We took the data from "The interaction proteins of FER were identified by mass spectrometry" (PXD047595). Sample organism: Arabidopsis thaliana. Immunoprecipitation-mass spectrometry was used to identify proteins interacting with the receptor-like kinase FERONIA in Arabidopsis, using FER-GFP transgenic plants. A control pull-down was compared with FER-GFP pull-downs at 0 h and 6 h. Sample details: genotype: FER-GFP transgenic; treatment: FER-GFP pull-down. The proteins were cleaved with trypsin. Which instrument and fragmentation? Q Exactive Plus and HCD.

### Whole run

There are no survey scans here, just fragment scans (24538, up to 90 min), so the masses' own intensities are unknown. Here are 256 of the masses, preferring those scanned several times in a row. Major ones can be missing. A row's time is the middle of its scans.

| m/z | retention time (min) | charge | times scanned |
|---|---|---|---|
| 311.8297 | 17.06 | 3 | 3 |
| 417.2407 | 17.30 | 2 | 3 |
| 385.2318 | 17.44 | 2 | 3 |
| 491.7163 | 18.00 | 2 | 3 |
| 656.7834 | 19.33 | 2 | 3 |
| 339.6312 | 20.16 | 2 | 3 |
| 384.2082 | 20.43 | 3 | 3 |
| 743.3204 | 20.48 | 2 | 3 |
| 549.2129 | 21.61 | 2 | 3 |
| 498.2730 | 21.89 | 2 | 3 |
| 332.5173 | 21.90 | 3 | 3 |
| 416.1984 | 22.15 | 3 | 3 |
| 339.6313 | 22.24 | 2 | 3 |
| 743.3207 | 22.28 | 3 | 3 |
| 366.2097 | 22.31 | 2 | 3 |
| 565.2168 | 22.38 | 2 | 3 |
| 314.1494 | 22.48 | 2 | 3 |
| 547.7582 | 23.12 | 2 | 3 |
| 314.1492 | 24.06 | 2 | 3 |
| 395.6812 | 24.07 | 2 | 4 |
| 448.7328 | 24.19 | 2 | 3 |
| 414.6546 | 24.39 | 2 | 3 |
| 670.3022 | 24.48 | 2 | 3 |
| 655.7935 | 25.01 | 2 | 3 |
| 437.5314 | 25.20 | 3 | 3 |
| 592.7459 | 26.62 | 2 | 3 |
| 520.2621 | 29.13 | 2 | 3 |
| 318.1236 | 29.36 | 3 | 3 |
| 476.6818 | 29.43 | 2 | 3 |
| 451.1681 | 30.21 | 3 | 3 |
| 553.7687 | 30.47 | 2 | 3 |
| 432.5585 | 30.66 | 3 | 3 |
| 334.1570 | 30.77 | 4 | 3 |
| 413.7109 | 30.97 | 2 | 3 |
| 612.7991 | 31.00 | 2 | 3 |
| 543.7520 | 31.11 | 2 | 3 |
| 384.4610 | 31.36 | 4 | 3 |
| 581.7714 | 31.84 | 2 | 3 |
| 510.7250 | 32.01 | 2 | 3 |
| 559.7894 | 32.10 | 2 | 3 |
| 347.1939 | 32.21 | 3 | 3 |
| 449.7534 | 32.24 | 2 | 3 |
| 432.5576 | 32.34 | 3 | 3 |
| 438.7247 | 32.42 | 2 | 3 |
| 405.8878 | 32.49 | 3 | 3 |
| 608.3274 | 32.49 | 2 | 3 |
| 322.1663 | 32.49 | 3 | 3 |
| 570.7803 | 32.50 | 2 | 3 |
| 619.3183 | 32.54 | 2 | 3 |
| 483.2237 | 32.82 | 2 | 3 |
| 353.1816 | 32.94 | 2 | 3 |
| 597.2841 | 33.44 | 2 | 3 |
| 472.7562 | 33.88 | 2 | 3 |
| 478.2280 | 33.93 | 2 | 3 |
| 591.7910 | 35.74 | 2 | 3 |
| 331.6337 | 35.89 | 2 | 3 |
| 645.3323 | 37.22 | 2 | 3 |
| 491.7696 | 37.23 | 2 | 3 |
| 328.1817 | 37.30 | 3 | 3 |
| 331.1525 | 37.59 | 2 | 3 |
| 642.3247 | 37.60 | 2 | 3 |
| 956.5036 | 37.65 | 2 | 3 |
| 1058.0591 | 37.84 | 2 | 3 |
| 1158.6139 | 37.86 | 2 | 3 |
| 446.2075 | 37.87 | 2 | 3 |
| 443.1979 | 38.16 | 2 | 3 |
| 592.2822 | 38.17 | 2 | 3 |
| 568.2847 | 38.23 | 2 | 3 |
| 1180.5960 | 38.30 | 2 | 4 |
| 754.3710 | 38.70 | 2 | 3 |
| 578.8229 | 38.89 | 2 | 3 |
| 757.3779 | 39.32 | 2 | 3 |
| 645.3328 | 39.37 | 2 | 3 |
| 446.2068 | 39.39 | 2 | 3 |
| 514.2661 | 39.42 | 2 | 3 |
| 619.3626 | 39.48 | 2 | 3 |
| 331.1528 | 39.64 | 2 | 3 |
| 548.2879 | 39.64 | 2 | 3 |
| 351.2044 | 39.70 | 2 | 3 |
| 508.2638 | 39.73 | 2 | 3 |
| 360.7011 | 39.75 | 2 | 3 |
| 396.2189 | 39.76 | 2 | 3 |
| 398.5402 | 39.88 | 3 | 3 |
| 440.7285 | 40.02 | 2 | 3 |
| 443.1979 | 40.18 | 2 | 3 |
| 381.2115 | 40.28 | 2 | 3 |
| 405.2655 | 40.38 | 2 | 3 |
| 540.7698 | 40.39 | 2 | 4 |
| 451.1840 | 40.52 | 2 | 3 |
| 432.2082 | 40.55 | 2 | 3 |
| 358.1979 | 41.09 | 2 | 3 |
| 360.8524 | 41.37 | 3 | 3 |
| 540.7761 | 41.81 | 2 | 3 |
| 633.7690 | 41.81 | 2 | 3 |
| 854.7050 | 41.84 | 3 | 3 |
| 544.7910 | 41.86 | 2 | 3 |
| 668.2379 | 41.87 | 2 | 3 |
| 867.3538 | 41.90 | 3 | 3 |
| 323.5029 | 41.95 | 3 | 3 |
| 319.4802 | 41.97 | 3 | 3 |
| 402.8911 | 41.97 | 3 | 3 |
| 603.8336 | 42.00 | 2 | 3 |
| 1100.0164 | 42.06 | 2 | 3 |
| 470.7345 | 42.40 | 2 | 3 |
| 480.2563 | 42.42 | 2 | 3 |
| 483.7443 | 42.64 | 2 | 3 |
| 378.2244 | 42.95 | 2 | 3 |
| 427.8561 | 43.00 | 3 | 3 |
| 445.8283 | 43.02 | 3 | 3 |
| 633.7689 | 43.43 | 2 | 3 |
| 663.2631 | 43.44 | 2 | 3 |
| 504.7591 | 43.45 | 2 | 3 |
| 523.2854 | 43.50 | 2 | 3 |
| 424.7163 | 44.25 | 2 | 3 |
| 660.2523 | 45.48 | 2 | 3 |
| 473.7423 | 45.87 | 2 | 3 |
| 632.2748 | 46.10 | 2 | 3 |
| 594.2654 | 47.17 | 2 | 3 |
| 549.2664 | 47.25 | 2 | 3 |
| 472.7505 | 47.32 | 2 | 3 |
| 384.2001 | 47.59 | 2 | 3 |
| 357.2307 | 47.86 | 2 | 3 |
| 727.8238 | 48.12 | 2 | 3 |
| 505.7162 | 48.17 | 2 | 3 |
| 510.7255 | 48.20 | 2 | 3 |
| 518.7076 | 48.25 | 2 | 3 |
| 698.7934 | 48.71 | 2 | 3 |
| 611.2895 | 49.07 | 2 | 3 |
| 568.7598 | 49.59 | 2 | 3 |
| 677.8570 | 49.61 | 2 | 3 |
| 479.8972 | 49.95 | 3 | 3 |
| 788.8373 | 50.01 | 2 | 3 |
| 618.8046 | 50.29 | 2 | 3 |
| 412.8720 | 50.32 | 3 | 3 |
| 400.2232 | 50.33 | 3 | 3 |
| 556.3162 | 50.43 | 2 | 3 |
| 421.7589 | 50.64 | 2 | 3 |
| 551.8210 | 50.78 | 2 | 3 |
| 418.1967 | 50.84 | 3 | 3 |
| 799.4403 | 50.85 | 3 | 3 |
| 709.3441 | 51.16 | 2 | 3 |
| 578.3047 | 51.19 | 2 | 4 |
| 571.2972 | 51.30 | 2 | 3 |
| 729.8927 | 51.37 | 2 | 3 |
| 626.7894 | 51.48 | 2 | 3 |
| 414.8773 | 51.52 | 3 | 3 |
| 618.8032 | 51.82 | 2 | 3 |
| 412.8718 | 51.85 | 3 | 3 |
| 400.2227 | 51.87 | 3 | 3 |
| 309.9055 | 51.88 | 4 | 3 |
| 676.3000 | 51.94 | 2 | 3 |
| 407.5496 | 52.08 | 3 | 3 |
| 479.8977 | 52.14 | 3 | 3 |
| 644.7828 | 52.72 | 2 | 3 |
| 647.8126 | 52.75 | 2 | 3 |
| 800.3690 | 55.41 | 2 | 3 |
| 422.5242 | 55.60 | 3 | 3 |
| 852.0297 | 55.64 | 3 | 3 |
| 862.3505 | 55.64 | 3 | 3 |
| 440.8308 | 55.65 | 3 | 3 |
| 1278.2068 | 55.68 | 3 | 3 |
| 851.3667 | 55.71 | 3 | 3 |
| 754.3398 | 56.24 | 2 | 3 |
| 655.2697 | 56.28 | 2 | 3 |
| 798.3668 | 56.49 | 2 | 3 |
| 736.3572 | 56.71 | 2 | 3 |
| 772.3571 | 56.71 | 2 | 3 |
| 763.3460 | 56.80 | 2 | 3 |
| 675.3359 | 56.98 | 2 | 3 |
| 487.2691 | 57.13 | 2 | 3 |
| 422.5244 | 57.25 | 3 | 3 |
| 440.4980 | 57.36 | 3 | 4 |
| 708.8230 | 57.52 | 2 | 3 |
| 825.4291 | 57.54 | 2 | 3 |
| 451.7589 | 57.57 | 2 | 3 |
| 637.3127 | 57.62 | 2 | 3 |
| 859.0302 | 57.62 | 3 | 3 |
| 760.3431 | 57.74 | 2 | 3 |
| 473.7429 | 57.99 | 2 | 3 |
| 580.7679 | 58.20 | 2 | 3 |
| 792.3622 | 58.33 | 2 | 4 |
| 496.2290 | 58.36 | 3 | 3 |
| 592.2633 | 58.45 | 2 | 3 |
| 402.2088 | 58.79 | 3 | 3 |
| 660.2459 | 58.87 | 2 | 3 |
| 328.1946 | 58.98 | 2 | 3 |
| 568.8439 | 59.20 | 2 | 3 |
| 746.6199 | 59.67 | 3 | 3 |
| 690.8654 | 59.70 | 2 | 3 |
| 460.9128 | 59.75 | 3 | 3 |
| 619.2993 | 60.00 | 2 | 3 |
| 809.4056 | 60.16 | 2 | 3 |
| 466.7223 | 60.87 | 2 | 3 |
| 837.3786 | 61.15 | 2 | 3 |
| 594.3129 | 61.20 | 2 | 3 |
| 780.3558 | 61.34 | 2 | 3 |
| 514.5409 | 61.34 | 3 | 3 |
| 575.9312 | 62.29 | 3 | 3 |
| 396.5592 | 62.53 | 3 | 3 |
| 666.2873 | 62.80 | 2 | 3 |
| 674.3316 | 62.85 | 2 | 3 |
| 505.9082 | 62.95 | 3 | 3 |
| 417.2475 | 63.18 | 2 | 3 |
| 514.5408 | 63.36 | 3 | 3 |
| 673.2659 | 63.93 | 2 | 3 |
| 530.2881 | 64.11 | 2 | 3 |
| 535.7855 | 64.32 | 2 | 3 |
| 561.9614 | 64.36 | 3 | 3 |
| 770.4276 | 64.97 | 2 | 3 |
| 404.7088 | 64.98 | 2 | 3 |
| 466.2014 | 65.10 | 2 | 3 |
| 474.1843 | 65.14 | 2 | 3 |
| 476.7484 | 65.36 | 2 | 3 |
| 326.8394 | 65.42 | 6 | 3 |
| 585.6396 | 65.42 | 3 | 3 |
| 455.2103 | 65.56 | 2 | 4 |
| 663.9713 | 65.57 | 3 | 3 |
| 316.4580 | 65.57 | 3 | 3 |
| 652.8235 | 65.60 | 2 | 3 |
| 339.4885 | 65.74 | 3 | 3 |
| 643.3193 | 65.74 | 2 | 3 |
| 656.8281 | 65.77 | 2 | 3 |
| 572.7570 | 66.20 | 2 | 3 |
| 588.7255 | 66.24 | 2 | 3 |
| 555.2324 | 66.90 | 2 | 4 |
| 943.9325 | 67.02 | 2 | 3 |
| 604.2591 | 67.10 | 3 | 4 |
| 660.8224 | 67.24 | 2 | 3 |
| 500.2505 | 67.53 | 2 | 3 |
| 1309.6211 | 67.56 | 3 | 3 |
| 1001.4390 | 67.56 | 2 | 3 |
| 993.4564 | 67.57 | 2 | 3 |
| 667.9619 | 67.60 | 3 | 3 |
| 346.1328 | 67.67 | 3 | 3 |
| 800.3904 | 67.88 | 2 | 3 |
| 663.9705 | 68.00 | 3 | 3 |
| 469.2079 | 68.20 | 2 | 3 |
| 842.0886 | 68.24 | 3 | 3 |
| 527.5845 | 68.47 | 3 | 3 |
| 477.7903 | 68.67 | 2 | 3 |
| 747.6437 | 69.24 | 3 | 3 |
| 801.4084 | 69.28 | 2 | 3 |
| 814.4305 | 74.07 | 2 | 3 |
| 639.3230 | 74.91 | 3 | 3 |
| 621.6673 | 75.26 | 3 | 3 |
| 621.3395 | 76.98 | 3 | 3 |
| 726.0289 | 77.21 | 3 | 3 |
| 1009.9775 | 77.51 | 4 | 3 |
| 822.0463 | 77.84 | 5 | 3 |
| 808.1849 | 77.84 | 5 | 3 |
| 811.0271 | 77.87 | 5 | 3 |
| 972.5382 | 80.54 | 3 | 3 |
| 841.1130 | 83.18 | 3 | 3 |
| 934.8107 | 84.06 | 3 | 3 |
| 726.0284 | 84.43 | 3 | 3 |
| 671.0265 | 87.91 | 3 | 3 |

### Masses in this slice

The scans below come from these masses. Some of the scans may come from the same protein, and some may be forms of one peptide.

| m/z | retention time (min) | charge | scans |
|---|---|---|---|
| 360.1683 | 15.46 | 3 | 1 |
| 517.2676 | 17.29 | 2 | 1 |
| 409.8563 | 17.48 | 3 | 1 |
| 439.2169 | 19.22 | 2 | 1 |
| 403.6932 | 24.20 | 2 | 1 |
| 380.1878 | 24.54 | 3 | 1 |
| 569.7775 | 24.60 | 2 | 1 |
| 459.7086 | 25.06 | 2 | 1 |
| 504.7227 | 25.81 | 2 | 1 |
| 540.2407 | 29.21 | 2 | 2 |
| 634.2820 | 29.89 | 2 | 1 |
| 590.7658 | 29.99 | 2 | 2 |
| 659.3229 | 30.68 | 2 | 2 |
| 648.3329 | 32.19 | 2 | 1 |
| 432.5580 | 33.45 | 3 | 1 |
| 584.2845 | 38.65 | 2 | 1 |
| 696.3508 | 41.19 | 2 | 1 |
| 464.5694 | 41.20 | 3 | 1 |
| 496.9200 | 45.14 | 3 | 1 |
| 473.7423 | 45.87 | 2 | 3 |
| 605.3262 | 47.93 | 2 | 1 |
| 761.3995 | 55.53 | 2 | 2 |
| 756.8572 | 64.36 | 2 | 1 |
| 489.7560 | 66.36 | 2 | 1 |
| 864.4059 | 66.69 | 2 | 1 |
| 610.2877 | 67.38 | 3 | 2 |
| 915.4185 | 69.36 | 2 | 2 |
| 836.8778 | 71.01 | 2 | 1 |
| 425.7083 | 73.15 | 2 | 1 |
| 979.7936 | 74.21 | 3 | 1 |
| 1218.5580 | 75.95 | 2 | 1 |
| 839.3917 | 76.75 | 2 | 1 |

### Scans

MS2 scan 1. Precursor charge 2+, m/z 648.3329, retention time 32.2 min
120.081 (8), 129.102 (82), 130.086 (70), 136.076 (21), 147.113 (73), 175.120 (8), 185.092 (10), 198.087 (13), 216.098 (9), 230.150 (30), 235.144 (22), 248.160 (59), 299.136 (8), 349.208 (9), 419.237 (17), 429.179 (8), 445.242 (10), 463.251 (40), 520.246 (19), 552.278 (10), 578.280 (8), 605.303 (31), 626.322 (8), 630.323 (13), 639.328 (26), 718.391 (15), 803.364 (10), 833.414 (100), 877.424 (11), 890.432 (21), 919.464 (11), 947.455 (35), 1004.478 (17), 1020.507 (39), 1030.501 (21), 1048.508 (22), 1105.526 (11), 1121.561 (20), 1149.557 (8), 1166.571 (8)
Assignment: VYRGEIDGGTTK, firm, 99%
Labelled peaks: 147.113 = y1, 248.160 = y2, 349.208 = y3, 463.251 = y5, 578.280 = y6, 877.424 = y9, 419.237 = b3, 605.303 = b5, 718.391 = b6, 833.414 = b7, 890.432 = b8, 947.455 = b9, 1048.508 = b10, 1149.557 = b11, 129.102 = y1-18, 130.086 = y1-17, 230.150 = y2-18, 445.242 = y5-18, 1030.501 = b10-18, 235.144 = a2, 919.464 = a9, 1020.507 = a10, 1121.561 = a11, 639.328 = prec-18^2, 198.087 = int(GGT-18), 216.098 = int(GGT), 136.076 = imm Y

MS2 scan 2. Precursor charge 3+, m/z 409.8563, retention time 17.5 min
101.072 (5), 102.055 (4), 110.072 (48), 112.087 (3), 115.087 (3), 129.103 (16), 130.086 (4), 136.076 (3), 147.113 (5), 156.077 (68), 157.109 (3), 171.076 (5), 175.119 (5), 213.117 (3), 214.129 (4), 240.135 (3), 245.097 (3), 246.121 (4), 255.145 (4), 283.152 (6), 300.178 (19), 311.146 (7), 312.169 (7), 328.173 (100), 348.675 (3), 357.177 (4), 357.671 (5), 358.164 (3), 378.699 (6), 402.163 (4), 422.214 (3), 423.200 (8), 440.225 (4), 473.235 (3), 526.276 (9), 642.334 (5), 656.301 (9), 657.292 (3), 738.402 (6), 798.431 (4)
Assignment: RGNPM[+15.9949]SEQGVH, firm, 99%
Labelled peaks: 156.077 = y1, 255.145 = y2, 312.169 = y3, 440.225 = y4, 656.301 = y6, 214.129 = b2, 328.173 = b3, 213.117 = b4^2, 422.214 = y4-18, 423.200 = y4-17, 311.146 = b3-17, 300.178 = a3, 245.097 = int(PM[+15.9949]), 402.163 = int(SEQG), 101.072 = imm Q, 102.055 = imm E, 110.072 = imm H, 112.087 = imm R-17

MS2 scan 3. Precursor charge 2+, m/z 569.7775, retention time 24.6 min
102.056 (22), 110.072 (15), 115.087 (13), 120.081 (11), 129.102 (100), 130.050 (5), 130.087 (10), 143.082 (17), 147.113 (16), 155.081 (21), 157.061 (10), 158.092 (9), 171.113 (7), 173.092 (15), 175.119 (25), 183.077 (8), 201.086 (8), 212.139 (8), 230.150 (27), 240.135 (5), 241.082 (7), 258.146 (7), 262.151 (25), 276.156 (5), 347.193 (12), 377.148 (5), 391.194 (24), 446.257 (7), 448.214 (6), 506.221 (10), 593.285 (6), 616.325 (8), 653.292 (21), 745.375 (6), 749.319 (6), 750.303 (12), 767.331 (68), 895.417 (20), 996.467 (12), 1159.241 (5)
Assignment: AATKNFDESR, firm, 99%
Labelled peaks: 175.119 = y1, 262.151 = y2, 391.194 = y3, 506.221 = y4, 653.292 = y5, 767.331 = y6, 448.214 = y7^2, 996.467 = y8, 143.082 = b2, 158.092 = y1-17, 749.319 = y6-18, 750.303 = y6-17, 115.087 = a2, 155.081 = int(AT-18), 173.092 = int(AT), 212.139 = int(TK-18), 230.150 = int(TK), 377.148 = int(NFD), 102.056 = imm E, 120.081 = imm F

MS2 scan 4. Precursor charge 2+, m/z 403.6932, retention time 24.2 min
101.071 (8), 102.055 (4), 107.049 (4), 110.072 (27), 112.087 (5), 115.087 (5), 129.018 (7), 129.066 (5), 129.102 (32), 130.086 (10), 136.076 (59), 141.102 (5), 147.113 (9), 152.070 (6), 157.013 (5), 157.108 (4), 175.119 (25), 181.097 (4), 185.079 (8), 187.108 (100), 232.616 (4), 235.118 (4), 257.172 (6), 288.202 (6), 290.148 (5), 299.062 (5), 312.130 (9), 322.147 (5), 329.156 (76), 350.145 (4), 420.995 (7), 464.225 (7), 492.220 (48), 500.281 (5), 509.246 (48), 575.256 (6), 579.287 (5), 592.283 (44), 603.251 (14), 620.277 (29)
Assignment: RGDYQPA, fair, 70%
Labelled peaks: 187.108 = y2, 329.156 = b3, 492.220 = b4, 620.277 = b5, 575.256 = y5-18, 312.130 = b3-17, 603.251 = b5-17, 464.225 = a4, 592.283 = a5, 101.071 = imm Q, 112.087 = imm R-17, 136.076 = imm Y

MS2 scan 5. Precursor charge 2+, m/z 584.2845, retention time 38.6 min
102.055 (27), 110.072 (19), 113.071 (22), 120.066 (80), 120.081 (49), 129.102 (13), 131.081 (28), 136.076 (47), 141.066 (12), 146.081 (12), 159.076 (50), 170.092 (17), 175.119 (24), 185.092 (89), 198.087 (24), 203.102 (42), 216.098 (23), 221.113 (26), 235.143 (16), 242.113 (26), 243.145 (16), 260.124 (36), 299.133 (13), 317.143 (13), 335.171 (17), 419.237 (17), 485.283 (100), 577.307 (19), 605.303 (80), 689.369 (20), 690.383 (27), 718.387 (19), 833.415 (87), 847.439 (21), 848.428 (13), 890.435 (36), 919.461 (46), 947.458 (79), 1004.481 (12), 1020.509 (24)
Compared with scan 1, the neutral mass is about 128.10 Da lighter. The peaks in common include scan 1's b3, b5, b6, b7, b8 and b9. Moved by the same mass: scan 1's y2 to 120.066 (y1 here), y3 to 221.113 (y2 here).
Assignment: VYRGEIDGGTT, firm, 99%
Labelled peaks: 120.066 = y1, 221.113 = y2, 419.237 = b3, 605.303 = b5, 718.387 = b6, 833.415 = b7, 890.435 = b8, 947.458 = b9, 102.055 = y1-18, 203.102 = y2-18, 260.124 = y3-18, 317.143 = y4-18, 235.143 = a2, 577.307 = a5, 919.461 = a9, 131.081 = int(GT-28), 141.066 = int(GT-18), 159.076 = int(GT), 198.087 = int(GGT-18), 216.098 = int(GGT), 136.076 = imm Y

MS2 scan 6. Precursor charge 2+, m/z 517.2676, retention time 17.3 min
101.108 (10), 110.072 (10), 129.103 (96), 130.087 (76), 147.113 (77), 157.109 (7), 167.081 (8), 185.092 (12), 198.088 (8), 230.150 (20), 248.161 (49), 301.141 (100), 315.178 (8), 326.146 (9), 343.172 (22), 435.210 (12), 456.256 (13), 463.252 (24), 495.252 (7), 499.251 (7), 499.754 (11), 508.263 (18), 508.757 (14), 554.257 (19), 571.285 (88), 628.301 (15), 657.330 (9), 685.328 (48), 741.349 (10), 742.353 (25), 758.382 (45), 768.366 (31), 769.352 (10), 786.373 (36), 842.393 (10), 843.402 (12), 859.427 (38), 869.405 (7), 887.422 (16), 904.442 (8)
Against scan 1, this peptide measures about 262.13 Da lighter. The peaks in common include scan 1's y1, y2 and y5. Shifted by that mass: scan 1's b5 to 343.172 (b3 here), b6 to 456.256 (b4 here), b7 to 571.285 (b5 here), b8 to 628.301 (b6 here), b9 to 685.328 (b7 here).
Assignment: RGEIDGGTTK, firm, 99%
Labelled peaks: 147.113 = y1, 248.161 = y2, 463.252 = y5, 343.172 = b3, 456.256 = b4, 571.285 = b5, 628.301 = b6, 685.328 = b7, 786.373 = b8, 887.422 = b9, 129.103 = y1-18, 130.087 = y1-17, 230.150 = y2-18, 326.146 = b3-17, 554.257 = b5-17, 768.366 = b8-18, 769.352 = b8-17, 869.405 = b9-18, 435.210 = b9-18^2, 315.178 = a3, 657.330 = a7, 758.382 = a8, 859.427 = a9, 508.263 = prec-18^2, 508.757 = prec-17^2, 101.108 = imm K

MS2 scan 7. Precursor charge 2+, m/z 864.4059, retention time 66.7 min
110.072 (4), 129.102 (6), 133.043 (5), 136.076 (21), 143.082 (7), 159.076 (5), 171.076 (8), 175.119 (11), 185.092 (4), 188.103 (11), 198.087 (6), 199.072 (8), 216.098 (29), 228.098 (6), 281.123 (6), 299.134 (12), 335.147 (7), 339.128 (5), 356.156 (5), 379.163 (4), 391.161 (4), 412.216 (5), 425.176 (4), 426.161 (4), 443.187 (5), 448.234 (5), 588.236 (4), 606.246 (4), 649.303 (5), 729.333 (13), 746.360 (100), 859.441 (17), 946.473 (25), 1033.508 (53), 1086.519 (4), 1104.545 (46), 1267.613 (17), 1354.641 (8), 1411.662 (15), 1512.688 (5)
Assignment: NTTGSYASSLPSNLC[+57.0215]R, firm, 99%
Labelled peaks: 175.119 = y1, 335.147 = y2, 448.234 = y3, 649.303 = y5, 746.360 = y6, 859.441 = y7, 946.473 = y8, 1033.508 = y9, 1104.545 = y10, 1267.613 = y11, 1354.641 = y12, 1411.662 = y13, 216.098 = b2, 729.333 = y6-17, 198.087 = b2-18, 199.072 = b2-17, 299.134 = b3-18, 356.156 = b4-18, 443.187 = b5-18, 606.246 = b6-18, 188.103 = a2, 159.076 = int(TG), 185.092 = int(PS), 379.163 = int(GSYA), 412.216 = int(LPSN), 133.043 = imm C(cam), 136.076 = imm Y

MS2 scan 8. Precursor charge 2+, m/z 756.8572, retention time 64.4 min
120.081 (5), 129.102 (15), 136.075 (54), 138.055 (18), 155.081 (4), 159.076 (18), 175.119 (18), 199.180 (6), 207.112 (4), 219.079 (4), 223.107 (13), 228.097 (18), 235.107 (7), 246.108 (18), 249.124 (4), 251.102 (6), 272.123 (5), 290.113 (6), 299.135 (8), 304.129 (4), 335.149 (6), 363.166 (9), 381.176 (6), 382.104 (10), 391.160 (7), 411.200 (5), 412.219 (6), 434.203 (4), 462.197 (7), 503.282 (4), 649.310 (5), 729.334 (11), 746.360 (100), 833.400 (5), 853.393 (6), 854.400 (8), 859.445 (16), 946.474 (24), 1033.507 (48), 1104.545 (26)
Against scan 7, the neutral mass is about 215.10 Da lighter. Recurring here: scan 7's y1, y2, y5, y6, y7, y8, y9 and y10.
Assignment: TGSYASSLPSNLC[+57.0215]R, firm, 99%
Labelled peaks: 175.119 = y1, 335.149 = y2, 649.310 = y5, 746.360 = y6, 859.445 = y7, 946.474 = y8, 1033.507 = y9, 1104.545 = y10, 159.076 = b2, 246.108 = b3, 729.334 = y6-17, 228.097 = b3-18, 391.160 = b4-18, 462.197 = b5-18, 207.112 = int(YA-28), 223.107 = int(SY-28), 235.107 = int(YA), 251.102 = int(SY), 299.135 = int(PSN), 412.219 = int(LPSN), 136.075 = imm Y

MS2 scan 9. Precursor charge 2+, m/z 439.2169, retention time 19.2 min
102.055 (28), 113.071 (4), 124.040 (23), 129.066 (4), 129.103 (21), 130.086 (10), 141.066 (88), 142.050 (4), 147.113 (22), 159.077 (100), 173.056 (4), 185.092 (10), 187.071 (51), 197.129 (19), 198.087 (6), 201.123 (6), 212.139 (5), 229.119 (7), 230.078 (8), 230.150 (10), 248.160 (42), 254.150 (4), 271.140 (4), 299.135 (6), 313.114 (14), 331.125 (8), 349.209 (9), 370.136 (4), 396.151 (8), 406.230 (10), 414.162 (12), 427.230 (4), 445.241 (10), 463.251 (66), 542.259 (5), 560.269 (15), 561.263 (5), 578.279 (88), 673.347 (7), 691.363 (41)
Compared with scan 6, this peptide measures about 156.10 Da lighter. The peaks in common include scan 6's y1, y2 and y5. Moved by the same mass: scan 6's b3 to 187.071 (b2 here).
Assignment: GEIDGGTTK, firm, 99%
Labelled peaks: 147.113 = y1, 248.160 = y2, 349.209 = y3, 406.230 = y4, 463.251 = y5, 578.279 = y6, 691.363 = y7, 187.071 = b2, 129.103 = y1-18, 130.086 = y1-17, 230.150 = y2-18, 445.241 = y5-18, 560.269 = y6-18, 673.347 = y7-18, 159.077 = a2, 173.056 = int(DG), 201.123 = int(ID-28), 229.119 = int(ID), 230.078 = int(DGG), 331.125 = int(DGGT), 102.055 = imm E

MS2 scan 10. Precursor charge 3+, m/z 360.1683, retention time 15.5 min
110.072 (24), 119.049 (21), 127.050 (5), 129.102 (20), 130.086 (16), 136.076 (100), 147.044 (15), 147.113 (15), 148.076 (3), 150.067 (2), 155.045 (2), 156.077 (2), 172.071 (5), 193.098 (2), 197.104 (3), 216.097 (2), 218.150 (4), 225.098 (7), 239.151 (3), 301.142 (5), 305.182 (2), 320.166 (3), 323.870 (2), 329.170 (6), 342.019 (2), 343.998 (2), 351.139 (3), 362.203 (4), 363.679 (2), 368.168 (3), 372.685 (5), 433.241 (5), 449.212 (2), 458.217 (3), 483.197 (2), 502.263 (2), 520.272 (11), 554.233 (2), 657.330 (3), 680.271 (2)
Assignment: YGNSHSAGSAK, firm, 99%
Labelled peaks: 147.113 = y1, 218.150 = y2, 305.182 = y3, 362.203 = y4, 433.241 = y5, 520.272 = y6, 657.330 = y7, 329.170 = y7^2, 372.685 = y8^2, 458.217 = y10^2, 129.102 = y1-18, 130.086 = y1-17, 502.263 = y6-18, 320.166 = y7-18^2, 363.679 = y8-18^2, 449.212 = y10-18^2, 193.098 = a2, 172.071 = int(GN), 197.104 = int(SH-28), 216.097 = int(SAG), 225.098 = int(SH), 110.072 = imm H, 136.076 = imm Y

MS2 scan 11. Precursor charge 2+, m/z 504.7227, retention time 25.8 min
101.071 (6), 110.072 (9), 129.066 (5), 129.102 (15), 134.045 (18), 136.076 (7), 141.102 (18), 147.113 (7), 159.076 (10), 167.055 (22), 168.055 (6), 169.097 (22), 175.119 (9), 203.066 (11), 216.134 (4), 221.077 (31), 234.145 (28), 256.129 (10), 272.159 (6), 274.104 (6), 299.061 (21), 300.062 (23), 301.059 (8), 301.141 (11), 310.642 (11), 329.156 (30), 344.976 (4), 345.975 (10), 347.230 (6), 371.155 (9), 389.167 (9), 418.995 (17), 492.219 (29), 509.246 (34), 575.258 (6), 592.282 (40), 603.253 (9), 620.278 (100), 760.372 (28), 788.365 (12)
Assignment: RGDYQPASD, firm, 99%
Labelled peaks: 134.045 = y1, 221.077 = y2, 389.167 = y4, 329.156 = b3, 492.219 = b4, 620.278 = b5, 310.642 = b5^2, 788.365 = b7, 203.066 = y2-18, 274.104 = y3-18, 371.155 = y4-18, 603.253 = b5-17, 592.282 = a5, 760.372 = a7, 141.102 = int(PA-28), 159.076 = int(AS), 169.097 = int(PA), 256.129 = int(PAS), 101.071 = imm Q, 136.076 = imm Y

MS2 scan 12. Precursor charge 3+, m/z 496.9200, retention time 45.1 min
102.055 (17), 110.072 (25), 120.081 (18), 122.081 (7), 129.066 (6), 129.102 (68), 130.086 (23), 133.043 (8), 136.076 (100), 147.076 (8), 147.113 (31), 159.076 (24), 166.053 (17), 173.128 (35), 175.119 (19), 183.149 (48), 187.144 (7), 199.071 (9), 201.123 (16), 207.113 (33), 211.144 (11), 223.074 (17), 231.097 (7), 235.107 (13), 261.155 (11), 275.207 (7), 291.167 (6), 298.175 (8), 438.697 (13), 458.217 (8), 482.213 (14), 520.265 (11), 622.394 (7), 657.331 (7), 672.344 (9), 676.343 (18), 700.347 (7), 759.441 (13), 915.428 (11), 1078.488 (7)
Compared with scan 10, the neutral mass is about 410.26 Da heavier. The peaks in common include that scan's y1, y7 and y10^2.
Assignment: PLSLYGNSHSAGSAK, firm, 99%
Labelled peaks: 147.113 = y1, 657.331 = y7, 915.428 = y10, 458.217 = y10^2, 1078.488 = y11, 211.144 = b2, 298.175 = b3, 129.102 = y1-18, 130.086 = y1-17, 201.123 = y2-17, 183.149 = a2, 129.066 = int(AG), 159.076 = int(SA), 110.072 = imm H, 136.076 = imm Y

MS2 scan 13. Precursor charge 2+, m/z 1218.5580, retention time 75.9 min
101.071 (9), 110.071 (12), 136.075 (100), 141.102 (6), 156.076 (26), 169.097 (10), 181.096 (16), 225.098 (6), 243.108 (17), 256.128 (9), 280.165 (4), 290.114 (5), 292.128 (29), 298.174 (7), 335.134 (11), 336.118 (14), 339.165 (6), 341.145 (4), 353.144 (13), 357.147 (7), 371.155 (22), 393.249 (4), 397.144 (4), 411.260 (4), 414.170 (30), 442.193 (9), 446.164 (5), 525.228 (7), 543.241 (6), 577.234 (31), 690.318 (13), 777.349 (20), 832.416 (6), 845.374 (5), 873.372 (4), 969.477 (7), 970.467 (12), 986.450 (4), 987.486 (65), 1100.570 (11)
Assignment: GDYQPASDATSGWLPLSLYGNSH, good, 90%
Labelled peaks: 156.076 = y1, 243.108 = y2, 357.147 = y3, 414.170 = y4, 577.234 = y5, 690.318 = y6, 777.349 = y7, 987.486 = y9, 1100.570 = y10, 336.118 = b3, 225.098 = y2-18, 397.144 = y4-17, 969.477 = y9-18, 970.467 = y9-17, 446.164 = b4-18, 141.102 = int(PA-28), 169.097 = int(PA), 256.128 = int(PAS), 280.165 = int(PLS-18), 292.128 = int(YQ), 298.174 = int(PLS), 335.134 = int(YGN), 371.155 = int(PASD), 411.260 = int(LPLS), 442.193 = int(PASDA), 543.241 = int(PASDAT), 101.071 = imm Q, 110.071 = imm H, 136.075 = imm Y

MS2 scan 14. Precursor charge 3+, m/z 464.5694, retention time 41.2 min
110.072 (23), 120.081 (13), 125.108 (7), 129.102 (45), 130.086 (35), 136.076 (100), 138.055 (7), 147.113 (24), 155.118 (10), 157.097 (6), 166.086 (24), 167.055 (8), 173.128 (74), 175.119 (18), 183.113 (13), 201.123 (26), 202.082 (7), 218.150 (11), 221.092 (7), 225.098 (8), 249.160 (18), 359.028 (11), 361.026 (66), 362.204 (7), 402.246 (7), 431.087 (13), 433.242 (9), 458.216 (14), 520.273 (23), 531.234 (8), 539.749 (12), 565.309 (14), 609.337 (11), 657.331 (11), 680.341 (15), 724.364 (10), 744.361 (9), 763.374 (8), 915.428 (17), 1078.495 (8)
Relative to scan 12, the neutral mass is about 97.05 Da lighter. Recurring here: that scan's y1, y7, y10, y10^2 and y11. Shifted by that mass: scan 12's b3 to 201.123 (b2 here).
Assignment: LSLYGNSHSAGSAK, firm, 99%
Labelled peaks: 147.113 = y1, 218.150 = y2, 362.204 = y4, 433.242 = y5, 520.273 = y6, 657.331 = y7, 744.361 = y8, 915.428 = y10, 458.216 = y10^2, 1078.495 = y11, 539.749 = y11^2, 201.123 = b2, 129.102 = y1-18, 130.086 = y1-17, 531.234 = y11-17^2, 183.113 = b2-18, 173.128 = a2, 202.082 = int(NS), 221.092 = int(YG), 225.098 = int(SH), 110.072 = imm H, 136.076 = imm Y

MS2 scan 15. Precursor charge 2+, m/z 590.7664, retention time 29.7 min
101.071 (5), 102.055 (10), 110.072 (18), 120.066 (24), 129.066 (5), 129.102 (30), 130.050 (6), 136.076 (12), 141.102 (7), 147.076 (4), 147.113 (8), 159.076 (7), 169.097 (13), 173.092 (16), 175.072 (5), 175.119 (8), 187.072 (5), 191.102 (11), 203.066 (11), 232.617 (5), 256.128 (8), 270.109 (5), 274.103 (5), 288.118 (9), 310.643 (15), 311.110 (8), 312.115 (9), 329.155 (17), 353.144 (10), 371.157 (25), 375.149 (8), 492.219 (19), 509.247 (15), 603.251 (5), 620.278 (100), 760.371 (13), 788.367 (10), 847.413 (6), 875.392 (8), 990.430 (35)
Against scan 11, the neutral mass is about 172.09 Da heavier. The peaks in common include scan 11's b3, b4, b5, b5^2 and b7.
Assignment: RGDYQPASDAT, firm, 99%
Labelled peaks: 120.066 = y1, 191.102 = y2, 329.155 = b3, 492.219 = b4, 620.278 = b5, 310.643 = b5^2, 788.367 = b7, 875.392 = b8, 990.430 = b9, 102.055 = y1-18, 173.092 = y2-18, 288.118 = y3-18, 375.149 = y4-18, 603.251 = b5-17, 760.371 = a7, 141.102 = int(PA-28), 159.076 = int(AS), 169.097 = int(PA), 175.072 = int(SD-28), 187.072 = int(DA), 203.066 = int(SD), 256.128 = int(PAS), 274.103 = int(ASD), 371.157 = int(PASD), 101.071 = imm Q, 136.076 = imm Y

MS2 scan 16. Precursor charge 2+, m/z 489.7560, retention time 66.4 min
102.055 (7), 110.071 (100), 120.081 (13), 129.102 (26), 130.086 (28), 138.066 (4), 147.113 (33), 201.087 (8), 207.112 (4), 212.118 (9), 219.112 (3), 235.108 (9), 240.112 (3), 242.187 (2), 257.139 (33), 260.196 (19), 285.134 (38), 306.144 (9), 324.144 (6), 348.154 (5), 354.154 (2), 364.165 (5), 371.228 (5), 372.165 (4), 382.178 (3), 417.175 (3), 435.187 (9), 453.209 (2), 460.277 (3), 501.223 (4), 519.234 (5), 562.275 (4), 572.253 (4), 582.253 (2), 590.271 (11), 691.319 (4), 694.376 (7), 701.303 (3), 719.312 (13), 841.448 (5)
Assignment: HFSFAEIK, firm, 99%
Labelled peaks: 147.113 = y1, 260.196 = y2, 460.277 = y4, 694.376 = y6, 841.448 = y7, 285.134 = b2, 372.165 = b3, 519.234 = b4, 590.271 = b5, 719.312 = b6, 129.102 = y1-18, 130.086 = y1-17, 242.187 = y2-18, 371.228 = y3-18, 354.154 = b3-18, 501.223 = b4-18, 701.303 = b6-18, 257.139 = a2, 562.275 = a5, 691.319 = a6, 201.087 = int(AE), 207.112 = int(FS-28), 219.112 = int(FA), 235.108 = int(FS), 306.144 = int(SFA), 348.154 = int(FAE), 364.165 = int(FSF-18), 382.178 = int(FSF), 435.187 = int(SFAE), 453.209 = int(FSFA), 102.055 = imm E, 110.071 = imm H, 120.081 = imm F

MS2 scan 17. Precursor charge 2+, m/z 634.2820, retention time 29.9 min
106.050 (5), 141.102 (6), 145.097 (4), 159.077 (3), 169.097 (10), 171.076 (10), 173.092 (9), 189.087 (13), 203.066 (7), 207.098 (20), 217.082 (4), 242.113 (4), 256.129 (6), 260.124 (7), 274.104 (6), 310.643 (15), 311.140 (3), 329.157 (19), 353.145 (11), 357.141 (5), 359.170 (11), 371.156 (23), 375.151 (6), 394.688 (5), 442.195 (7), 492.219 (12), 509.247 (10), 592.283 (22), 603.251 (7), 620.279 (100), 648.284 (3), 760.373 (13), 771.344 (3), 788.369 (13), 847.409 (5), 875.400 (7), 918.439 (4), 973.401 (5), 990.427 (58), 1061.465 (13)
Relative to scan 15, the neutral mass is about 87.03 Da heavier. Recurring here: scan 15's b3, b4, b5, b7, b8 and b9. Moved by the same mass: scan 15's y1 to 207.098 (y2 here).
Assignment: RGDYQPASDATS, firm, 99%
Labelled peaks: 106.050 = y1, 207.098 = y2, 648.284 = y7, 329.157 = b3, 492.219 = b4, 620.279 = b5, 359.170 = b6^2, 788.369 = b7, 394.688 = b7^2, 875.400 = b8, 990.427 = b9, 1061.465 = b10, 189.087 = y2-18, 260.124 = y3-18, 375.151 = y4-18, 603.251 = b5-17, 771.344 = b7-17, 973.401 = b9-17, 592.283 = a5, 760.373 = a7, 847.409 = a8, 141.102 = int(PA-28), 145.097 = int(AT-28), 159.077 = int(AS), 169.097 = int(PA), 173.092 = int(AT), 203.066 = int(SD), 256.129 = int(PAS), 274.104 = int(ASD), 371.156 = int(PASD), 442.195 = int(PASDA)

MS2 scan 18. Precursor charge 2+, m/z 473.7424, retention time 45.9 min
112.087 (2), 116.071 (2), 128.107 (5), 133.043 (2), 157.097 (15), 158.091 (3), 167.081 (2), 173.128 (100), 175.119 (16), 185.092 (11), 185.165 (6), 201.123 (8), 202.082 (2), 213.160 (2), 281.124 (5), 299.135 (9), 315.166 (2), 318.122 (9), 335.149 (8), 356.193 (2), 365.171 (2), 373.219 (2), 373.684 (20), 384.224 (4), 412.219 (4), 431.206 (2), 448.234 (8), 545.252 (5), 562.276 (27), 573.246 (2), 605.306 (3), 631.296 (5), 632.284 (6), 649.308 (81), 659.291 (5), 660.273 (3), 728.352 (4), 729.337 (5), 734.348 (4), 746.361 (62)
Against scan 8, the neutral mass is about 566.23 Da lighter. Shared peaks include that scan's y1, y2, y5 and y6.
Assignment: SLPSNLC[+57.0215]R, firm, 99%
Labelled peaks: 175.119 = y1, 335.149 = y2, 448.234 = y3, 562.276 = y4, 649.308 = y5, 746.361 = y6, 373.684 = y6^2, 201.123 = b2, 158.091 = y1-17, 318.122 = y2-17, 431.206 = y3-17, 545.252 = y4-17, 631.296 = y5-18, 632.284 = y5-17, 728.352 = y6-18, 729.337 = y6-17, 365.171 = y6-17^2, 173.128 = a2, 157.097 = int(PS-28), 167.081 = int(PS-18), 185.092 = int(PS), 202.082 = int(SN), 281.124 = int(PSN-18), 299.135 = int(PSN), 315.166 = int(SNL), 412.219 = int(LPSN), 112.087 = imm R-17, 133.043 = imm C(cam)

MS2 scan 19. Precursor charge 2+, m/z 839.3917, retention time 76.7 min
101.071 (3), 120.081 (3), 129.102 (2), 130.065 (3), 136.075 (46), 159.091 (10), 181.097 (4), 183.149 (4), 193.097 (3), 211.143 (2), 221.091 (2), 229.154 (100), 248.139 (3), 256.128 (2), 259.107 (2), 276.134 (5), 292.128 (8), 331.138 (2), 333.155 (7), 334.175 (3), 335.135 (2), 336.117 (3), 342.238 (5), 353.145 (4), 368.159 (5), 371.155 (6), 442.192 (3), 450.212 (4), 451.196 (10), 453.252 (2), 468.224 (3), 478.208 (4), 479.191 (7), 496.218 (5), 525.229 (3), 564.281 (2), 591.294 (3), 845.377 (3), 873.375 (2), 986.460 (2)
Assignment: GDYQPASDATSGWLPL, speculative, 30%
Labelled peaks: 229.154 = y2, 342.238 = y3, 336.117 = b3, 211.143 = y2-18, 256.128 = int(PAS), 292.128 = int(YQ), 331.138 = int(SGW), 371.155 = int(PASD), 442.192 = int(PASDA), 101.071 = imm Q, 136.075 = imm Y, 159.091 = imm W

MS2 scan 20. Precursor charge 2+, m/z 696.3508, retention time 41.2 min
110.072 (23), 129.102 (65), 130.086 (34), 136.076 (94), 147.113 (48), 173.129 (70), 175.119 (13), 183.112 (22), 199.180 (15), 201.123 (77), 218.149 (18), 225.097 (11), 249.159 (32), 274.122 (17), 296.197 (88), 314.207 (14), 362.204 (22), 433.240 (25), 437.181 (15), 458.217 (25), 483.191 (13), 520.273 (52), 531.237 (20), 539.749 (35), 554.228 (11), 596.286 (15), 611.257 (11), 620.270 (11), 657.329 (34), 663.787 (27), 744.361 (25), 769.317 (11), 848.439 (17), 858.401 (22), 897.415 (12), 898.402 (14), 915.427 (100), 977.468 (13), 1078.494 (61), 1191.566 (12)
Same neutral mass as scan 14, at another charge and at about the same time. Recurring here: that scan's y5, y6, y7, y8, y10, y10^2, y11 and y11^2.
Assignment: LSLYGNSHSAGSAK, firm, 99%
Labelled peaks: 147.113 = y1, 218.149 = y2, 362.204 = y4, 433.240 = y5, 520.273 = y6, 657.329 = y7, 744.361 = y8, 858.401 = y9, 915.427 = y10, 458.217 = y10^2, 1078.494 = y11, 539.749 = y11^2, 1191.566 = y12, 596.286 = y12^2, 201.123 = b2, 314.207 = b3, 129.102 = y1-18, 130.086 = y1-17, 897.415 = y10-18, 898.402 = y10-17, 531.237 = y11-17^2, 183.112 = b2-18, 296.197 = b3-18, 173.129 = a2, 225.097 = int(SH), 110.072 = imm H, 136.076 = imm Y

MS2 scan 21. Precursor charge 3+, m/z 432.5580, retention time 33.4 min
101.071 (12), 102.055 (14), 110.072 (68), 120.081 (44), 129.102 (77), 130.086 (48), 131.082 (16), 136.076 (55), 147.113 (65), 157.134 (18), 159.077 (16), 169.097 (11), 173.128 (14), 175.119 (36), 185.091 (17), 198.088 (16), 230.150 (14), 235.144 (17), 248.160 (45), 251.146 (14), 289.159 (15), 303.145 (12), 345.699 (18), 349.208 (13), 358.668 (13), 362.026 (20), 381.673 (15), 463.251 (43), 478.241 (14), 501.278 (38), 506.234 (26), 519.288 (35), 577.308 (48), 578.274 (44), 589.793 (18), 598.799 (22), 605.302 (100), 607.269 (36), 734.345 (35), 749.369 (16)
The same neutral mass as scan 1, at another charge. Recurring here: scan 1's b5, y1, y2, y3, y5 and y6.
Assignment: VYRGEIDGGTTK, firm, 99%
Labelled peaks: 147.113 = y1, 248.160 = y2, 349.208 = y3, 463.251 = y5, 578.274 = y6, 598.799 = y11^2, 605.302 = b5, 129.102 = y1-18, 130.086 = y1-17, 230.150 = y2-18, 589.793 = y11-18^2, 235.144 = a2, 577.308 = a5, 131.082 = int(GT-28), 159.077 = int(GT), 506.234 = int(YRGE), 102.055 = imm E, 136.076 = imm Y

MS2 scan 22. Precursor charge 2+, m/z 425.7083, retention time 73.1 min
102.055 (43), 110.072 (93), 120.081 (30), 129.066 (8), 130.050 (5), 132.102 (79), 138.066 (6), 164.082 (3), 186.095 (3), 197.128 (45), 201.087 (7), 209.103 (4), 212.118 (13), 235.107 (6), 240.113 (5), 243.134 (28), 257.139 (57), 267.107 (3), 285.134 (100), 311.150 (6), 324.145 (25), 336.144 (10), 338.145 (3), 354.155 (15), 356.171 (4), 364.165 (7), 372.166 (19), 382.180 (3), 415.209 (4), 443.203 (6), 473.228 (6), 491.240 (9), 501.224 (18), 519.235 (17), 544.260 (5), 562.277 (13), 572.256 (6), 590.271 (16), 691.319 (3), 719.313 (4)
Against scan 16, the neutral mass is about 128.10 Da lighter. Recurring here: that scan's b2, b3, b4, b5 and b6. Shifted by that mass: scan 16's y2 to 132.102 (y1 here).
Assignment: HFSFAEI, firm, 98%
Labelled peaks: 132.102 = y1, 285.134 = b2, 372.166 = b3, 519.235 = b4, 590.271 = b5, 719.313 = b6, 243.134 = y2-18, 354.155 = b3-18, 501.224 = b4-18, 572.256 = b5-18, 257.139 = a2, 491.240 = a4, 562.277 = a5, 691.319 = a6, 201.087 = int(AE), 235.107 = int(FS), 102.055 = imm E, 110.072 = imm H, 120.081 = imm F

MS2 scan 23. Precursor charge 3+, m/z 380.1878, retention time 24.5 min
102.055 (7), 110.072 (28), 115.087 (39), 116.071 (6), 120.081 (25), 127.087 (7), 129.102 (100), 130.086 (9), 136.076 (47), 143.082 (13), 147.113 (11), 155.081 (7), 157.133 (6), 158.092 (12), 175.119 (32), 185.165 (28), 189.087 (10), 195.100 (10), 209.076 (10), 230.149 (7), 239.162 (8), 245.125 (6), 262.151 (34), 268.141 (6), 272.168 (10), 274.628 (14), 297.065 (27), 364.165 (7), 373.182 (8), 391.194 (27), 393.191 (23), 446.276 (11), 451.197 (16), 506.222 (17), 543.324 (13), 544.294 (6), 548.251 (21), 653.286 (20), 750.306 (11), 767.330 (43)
The same neutral mass as scan 3, in a different charge state and at about the same time. Recurring here: scan 3's b2, y1, y2, y3, y4, y5 and y6.
Assignment: AATKNFDESR, firm, 99%
Labelled peaks: 175.119 = y1, 262.151 = y2, 391.194 = y3, 506.222 = y4, 653.286 = y5, 767.330 = y6, 143.082 = b2, 158.092 = y1-17, 245.125 = y2-17, 373.182 = y3-18, 750.306 = y6-17, 115.087 = a2, 102.055 = imm E, 120.081 = imm F

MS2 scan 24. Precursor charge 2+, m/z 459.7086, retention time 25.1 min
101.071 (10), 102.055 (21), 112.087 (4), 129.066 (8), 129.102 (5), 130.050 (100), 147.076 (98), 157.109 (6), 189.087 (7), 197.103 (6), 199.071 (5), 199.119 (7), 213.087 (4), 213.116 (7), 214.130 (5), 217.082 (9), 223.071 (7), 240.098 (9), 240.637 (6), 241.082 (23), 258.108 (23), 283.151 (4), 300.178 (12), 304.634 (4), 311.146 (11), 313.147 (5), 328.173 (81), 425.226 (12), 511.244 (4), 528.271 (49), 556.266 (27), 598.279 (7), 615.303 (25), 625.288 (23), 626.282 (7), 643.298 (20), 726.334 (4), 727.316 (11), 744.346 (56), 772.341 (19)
Relative to scan 2, this peptide measures about 309.14 Da lighter. The peaks in common include that scan's b2, b3 and b4^2.
Assignment: RGNPMSEQ, firm, 99%
Labelled peaks: 147.076 = y1, 214.130 = b2, 328.173 = b3, 425.226 = b4, 213.116 = b4^2, 556.266 = b5, 643.298 = b6, 772.341 = b7, 129.066 = y1-18, 130.050 = y1-17, 258.108 = y2-18, 197.103 = b2-17, 311.146 = b3-17, 625.288 = b6-18, 313.147 = b6-18^2, 300.178 = a3, 528.271 = a5, 615.303 = a6, 744.346 = a7, 189.087 = int(SE-28), 199.071 = int(SE-18), 217.082 = int(SE), 101.071 = imm Q, 102.055 = imm E, 112.087 = imm R-17

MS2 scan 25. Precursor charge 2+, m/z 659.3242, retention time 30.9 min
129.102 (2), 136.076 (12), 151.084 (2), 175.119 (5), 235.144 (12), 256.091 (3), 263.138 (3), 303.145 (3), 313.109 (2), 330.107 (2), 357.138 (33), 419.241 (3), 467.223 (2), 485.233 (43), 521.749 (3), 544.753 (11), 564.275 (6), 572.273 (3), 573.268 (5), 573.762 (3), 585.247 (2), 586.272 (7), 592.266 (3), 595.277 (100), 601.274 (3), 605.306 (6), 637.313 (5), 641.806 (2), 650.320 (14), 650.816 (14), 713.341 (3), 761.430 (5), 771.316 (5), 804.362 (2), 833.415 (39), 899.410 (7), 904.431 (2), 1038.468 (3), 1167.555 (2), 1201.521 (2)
Assignment: unidentified

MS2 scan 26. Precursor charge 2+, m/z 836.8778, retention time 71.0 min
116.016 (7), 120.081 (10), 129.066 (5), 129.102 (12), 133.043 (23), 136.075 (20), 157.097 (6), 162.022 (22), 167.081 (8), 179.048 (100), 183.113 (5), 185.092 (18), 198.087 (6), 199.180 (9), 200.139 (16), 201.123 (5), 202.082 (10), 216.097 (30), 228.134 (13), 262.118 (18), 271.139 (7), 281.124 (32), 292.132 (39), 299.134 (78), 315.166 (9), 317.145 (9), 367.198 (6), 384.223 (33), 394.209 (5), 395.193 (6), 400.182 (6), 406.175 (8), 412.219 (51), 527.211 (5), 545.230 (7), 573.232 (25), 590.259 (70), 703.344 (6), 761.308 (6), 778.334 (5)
Assignment: TNTTGSYASSLPSNLC[+57.0215], good, 90%
Labelled peaks: 179.048 = y1, 292.132 = y2, 406.175 = y3, 590.259 = y5, 703.344 = y6, 216.097 = b2, 317.145 = b3, 573.232 = y5-17, 198.087 = b2-18, 299.134 = b3-18, 400.182 = b4-18, 778.334 = b8-18, 157.097 = int(PS-28), 167.081 = int(PS-18), 183.113 = int(SL-18), 185.092 = int(PS), 200.139 = int(NL-28), 201.123 = int(SL), 202.082 = int(SN), 228.134 = int(NL), 315.166 = int(SNL), 412.219 = int(LPSN), 133.043 = imm C(cam), 136.075 = imm Y

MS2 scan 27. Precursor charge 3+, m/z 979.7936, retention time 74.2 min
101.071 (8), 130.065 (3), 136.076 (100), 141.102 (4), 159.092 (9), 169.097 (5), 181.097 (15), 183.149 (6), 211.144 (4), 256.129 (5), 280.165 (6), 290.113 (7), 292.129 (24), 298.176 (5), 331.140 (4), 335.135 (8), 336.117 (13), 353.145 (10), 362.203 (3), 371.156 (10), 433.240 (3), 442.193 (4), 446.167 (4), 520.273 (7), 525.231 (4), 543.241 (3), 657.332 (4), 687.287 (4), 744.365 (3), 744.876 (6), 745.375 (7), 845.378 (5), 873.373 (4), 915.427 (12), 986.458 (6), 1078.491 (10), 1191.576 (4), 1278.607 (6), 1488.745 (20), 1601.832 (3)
Against scan 13, the neutral mass is about 501.26 Da heavier. Shared peaks include that scan's b3. Shifted by that mass: that scan's y1 to 657.332 (y7 here), y2 to 744.365 (y8 here), y4 to 915.427 (y10 here), y5 to 1078.491 (y11 here), y6 to 1191.576 (y12 here).
Assignment: GDYQPASDATSGWLPLSLYGNSHSAGSAK, good, 90%
Labelled peaks: 362.203 = y4, 433.240 = y5, 520.273 = y6, 657.332 = y7, 744.365 = y8, 915.427 = y10, 1078.491 = y11, 1191.576 = y12, 1278.607 = y13, 1488.745 = y15, 744.876 = y15^2, 1601.832 = y16, 336.117 = b3, 446.167 = b4-18, 141.102 = int(PA-28), 169.097 = int(PA), 183.149 = int(LP-28), 211.144 = int(LP), 256.129 = int(PAS), 280.165 = int(PLS-18), 292.129 = int(YQ), 298.176 = int(PLS), 331.140 = int(SGW), 335.135 = int(YGN), 371.156 = int(PASD), 442.193 = int(PASDA), 543.241 = int(PASDAT), 101.071 = imm Q, 136.076 = imm Y, 159.092 = imm W, 745.375 = y15^2 isotope

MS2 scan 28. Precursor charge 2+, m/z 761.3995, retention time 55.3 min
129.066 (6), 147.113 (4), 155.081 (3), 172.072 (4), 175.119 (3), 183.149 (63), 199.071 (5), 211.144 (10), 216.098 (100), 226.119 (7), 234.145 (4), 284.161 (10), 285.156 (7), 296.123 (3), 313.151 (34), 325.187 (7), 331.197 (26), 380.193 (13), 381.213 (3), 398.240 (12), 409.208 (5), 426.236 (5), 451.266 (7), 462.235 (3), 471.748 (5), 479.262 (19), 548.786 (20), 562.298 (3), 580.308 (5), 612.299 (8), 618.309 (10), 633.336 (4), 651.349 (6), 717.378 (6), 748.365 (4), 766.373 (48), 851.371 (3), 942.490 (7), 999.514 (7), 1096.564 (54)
Assignment: TNPIPGPQVTADPSK, firm, 99%
Labelled peaks: 147.113 = y1, 234.145 = y2, 331.197 = y3, 618.309 = y6, 717.378 = y7, 942.490 = y9, 471.748 = y9^2, 999.514 = y10, 1096.564 = y11, 548.786 = y11^2, 216.098 = b2, 313.151 = b3, 426.236 = b4, 580.308 = b6, 199.071 = b2-17, 296.123 = b3-17, 409.208 = b4-17, 562.298 = b6-18, 285.156 = a3, 398.240 = a4, 155.081 = int(PG), 183.149 = int(PI-28), 211.144 = int(PI), 226.119 = int(PQ), 325.187 = int(NPI), 380.193 = int(PGPQ), 479.262 = int(PGPQV), 612.299 = int(PQVTAD)

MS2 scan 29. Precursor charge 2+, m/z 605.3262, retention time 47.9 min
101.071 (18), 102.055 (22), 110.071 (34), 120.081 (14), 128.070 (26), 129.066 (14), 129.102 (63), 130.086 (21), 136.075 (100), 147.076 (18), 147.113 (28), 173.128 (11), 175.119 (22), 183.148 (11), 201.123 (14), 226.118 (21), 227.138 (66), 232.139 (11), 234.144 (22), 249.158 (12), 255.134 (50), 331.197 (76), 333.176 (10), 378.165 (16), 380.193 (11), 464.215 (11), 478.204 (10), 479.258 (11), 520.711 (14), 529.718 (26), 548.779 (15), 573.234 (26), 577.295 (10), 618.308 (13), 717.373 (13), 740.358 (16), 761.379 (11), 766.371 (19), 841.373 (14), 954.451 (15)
Against scan 28, the neutral mass is about 312.15 Da lighter. Shared peaks include scan 28's y1, y2, y3, y6, y7 and y11^2.
Assignment: IPGPQVTADPSK, firm, 99%
Labelled peaks: 147.113 = y1, 234.144 = y2, 331.197 = y3, 618.308 = y6, 717.373 = y7, 548.779 = y11^2, 129.102 = y1-18, 130.086 = y1-17, 183.148 = a2, 380.193 = int(PGPQ), 479.258 = int(PGPQV), 101.071 = imm Q

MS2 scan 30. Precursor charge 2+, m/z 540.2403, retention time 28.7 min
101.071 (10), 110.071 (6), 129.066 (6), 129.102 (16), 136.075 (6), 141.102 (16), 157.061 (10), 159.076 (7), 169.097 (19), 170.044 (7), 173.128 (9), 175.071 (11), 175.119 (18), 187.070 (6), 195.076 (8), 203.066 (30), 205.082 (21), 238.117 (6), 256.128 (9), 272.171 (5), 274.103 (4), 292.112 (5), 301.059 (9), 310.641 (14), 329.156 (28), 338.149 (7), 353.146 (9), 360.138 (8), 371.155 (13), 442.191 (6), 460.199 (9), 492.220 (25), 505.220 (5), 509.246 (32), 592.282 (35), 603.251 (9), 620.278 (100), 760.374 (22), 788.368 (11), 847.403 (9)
Relative to scan 11, the neutral mass is about 71.04 Da heavier. Recurring here: that scan's b3, b4, b5, b5^2 and b7. Moved by the same mass: that scan's y1 to 205.082 (y2 here), y2 to 292.112 (y3 here), y4 to 460.199 (y5 here).
Assignment: RGDYQPASDA, firm, 99%
Labelled peaks: 205.082 = y2, 292.112 = y3, 460.199 = y5, 329.156 = b3, 492.220 = b4, 620.278 = b5, 310.641 = b5^2, 788.368 = b7, 187.070 = y2-18, 274.103 = y3-18, 442.191 = y5-18, 603.251 = b5-17, 592.282 = a5, 760.374 = a7, 141.102 = int(PA-28), 159.076 = int(AS), 169.097 = int(PA), 175.071 = int(SD-28), 203.066 = int(SD), 238.117 = int(PAS-18), 256.128 = int(PAS), 371.155 = int(PASD), 101.071 = imm Q, 136.075 = imm Y

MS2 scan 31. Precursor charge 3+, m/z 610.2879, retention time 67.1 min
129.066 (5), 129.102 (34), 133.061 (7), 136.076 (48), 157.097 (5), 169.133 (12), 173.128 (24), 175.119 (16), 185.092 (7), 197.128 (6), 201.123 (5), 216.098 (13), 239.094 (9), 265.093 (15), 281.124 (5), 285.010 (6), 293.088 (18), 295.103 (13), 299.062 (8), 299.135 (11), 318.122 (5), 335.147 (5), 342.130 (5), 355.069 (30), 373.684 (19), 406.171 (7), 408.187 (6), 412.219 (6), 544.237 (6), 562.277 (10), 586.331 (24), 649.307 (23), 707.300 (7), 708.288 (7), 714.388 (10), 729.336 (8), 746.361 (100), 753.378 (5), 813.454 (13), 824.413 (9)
Compared with scan 7, the neutral mass is about 101.04 Da heavier. The peaks in common include that scan's y1, y2, y5 and y6.
Assignment: TNTTGSYASSLPSNLC[+57.0215]R, good, 90%
Labelled peaks: 175.119 = y1, 335.147 = y2, 562.277 = y4, 649.307 = y5, 746.361 = y6, 373.684 = y6^2, 216.098 = b2, 318.122 = y2-17, 729.336 = y6-17, 299.135 = b3-18, 544.237 = b6-18, 707.300 = b7-18, 708.288 = b7-17, 157.097 = int(PS-28), 173.128 = int(SL-28), 185.092 = int(PS), 201.123 = int(SL), 412.219 = int(LPSN), 136.076 = imm Y

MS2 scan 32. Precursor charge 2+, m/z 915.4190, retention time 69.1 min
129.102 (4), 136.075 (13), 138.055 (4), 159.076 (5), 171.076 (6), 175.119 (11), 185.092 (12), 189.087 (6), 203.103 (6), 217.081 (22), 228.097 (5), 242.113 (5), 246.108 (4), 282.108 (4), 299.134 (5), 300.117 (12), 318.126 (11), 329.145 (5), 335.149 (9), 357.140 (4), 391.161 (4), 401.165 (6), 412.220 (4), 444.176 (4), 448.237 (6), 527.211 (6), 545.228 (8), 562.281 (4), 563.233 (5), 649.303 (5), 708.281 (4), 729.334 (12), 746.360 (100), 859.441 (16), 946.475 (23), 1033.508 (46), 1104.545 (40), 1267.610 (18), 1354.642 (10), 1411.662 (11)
Relative to scan 31, this peptide measures about 0.98 Da heavier. The peaks in common include scan 31's y1, y2, y4, y5 and y6. Shifted by that mass: scan 31's b2 to 217.081.
Assignment: TN[+0.9840]TTGSYASSLPSNLC[+57.0215]R, firm, 98%
Labelled peaks: 175.119 = y1, 335.149 = y2, 448.237 = y3, 562.281 = y4, 649.303 = y5, 746.360 = y6, 859.441 = y7, 946.475 = y8, 1033.508 = y9, 1104.545 = y10, 1267.610 = y11, 1354.642 = y12, 1411.662 = y13, 217.081 = b2, 318.126 = b3, 563.233 = b6, 729.334 = y6-17, 300.117 = b3-18, 401.165 = b4-18, 708.281 = b7-18, 189.087 = a2, 159.076 = int(TG), 185.092 = int(PS), 203.103 = int(TT), 228.097 = int(TGS-18), 246.108 = int(TGS), 299.134 = int(PSN), 412.220 = int(LPSN), 136.075 = imm Y

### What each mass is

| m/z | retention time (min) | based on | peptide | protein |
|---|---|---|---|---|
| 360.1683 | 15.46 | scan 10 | YGNSHSAGSAK | FER |
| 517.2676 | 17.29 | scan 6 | RGEIDGGTTK | FER |
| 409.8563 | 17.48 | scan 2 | RGNPM[+15.9949]SEQGVH | FER |
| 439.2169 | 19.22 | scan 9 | GEIDGGTTK | FER |
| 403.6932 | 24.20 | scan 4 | RGDYQPA (uncertain) | FER, if the peptide is right |
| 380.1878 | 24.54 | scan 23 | AATKNFDESR | FER |
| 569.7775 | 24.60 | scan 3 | AATKNFDESR | FER |
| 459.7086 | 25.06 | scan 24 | RGNPMSEQ | FER |
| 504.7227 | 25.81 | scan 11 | RGDYQPASD | FER |
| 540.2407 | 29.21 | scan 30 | RGDYQPASDA | FER |
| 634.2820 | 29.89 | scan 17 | RGDYQPASDATS | FER |
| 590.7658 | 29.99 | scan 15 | RGDYQPASDAT | FER |
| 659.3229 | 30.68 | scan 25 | unknown | - |
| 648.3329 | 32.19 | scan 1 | VYRGEIDGGTTK | FER |
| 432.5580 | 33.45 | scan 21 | VYRGEIDGGTTK | FER |
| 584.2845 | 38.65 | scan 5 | VYRGEIDGGTT | FER |
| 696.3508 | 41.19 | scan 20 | LSLYGNSHSAGSAK | FER |
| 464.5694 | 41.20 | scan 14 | LSLYGNSHSAGSAK | FER |
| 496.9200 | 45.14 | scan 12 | PLSLYGNSHSAGSAK | FER |
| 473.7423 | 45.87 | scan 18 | SLPSNLC[+57.0215]R | FER |
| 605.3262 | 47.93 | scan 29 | IPGPQVTADPSK | FER |
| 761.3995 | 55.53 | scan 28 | TNPIPGPQVTADPSK | FER |
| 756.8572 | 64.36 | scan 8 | TGSYASSLPSNLC[+57.0215]R | FER |
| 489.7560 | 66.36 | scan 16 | HFSFAEIK | FER |
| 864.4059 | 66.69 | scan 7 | NTTGSYASSLPSNLC[+57.0215]R | FER |
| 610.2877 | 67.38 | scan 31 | TNTTGSYASSLPSNLC[+57.0215]R | FER |
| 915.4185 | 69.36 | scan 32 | TN[+0.9840]TTGSYASSLPSNLC[+57.0215]R | FER |
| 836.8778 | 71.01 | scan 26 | TNTTGSYASSLPSNLC[+57.0215] | FER |
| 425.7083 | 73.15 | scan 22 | HFSFAEI | FER |
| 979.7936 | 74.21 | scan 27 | GDYQPASDATSGWLPLSLYGNSHSAGSAK | FER |
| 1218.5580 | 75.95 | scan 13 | GDYQPASDATSGWLPLSLYGNSH | FER |
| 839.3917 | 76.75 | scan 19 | GDYQPASDATSGWLPL (only a guess) | FER, if the peptide is right |

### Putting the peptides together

- Scans 1, 2, 3, 5, 6, 7, 8, 9, 10, 11, 12, 13, 14, 15, 16, 17, 18, 20, 21, 22, 23, 24, 26, 27, 28, 29, 30, 31 and 32: 25 peptides of Receptor-like protein kinase FERONIA (FER, Q9SCZ4). These scans cover residues 419-433, 476-540, 550-561 and 566-576 of its 895 residues. Scans 4 and 19 may belong here too.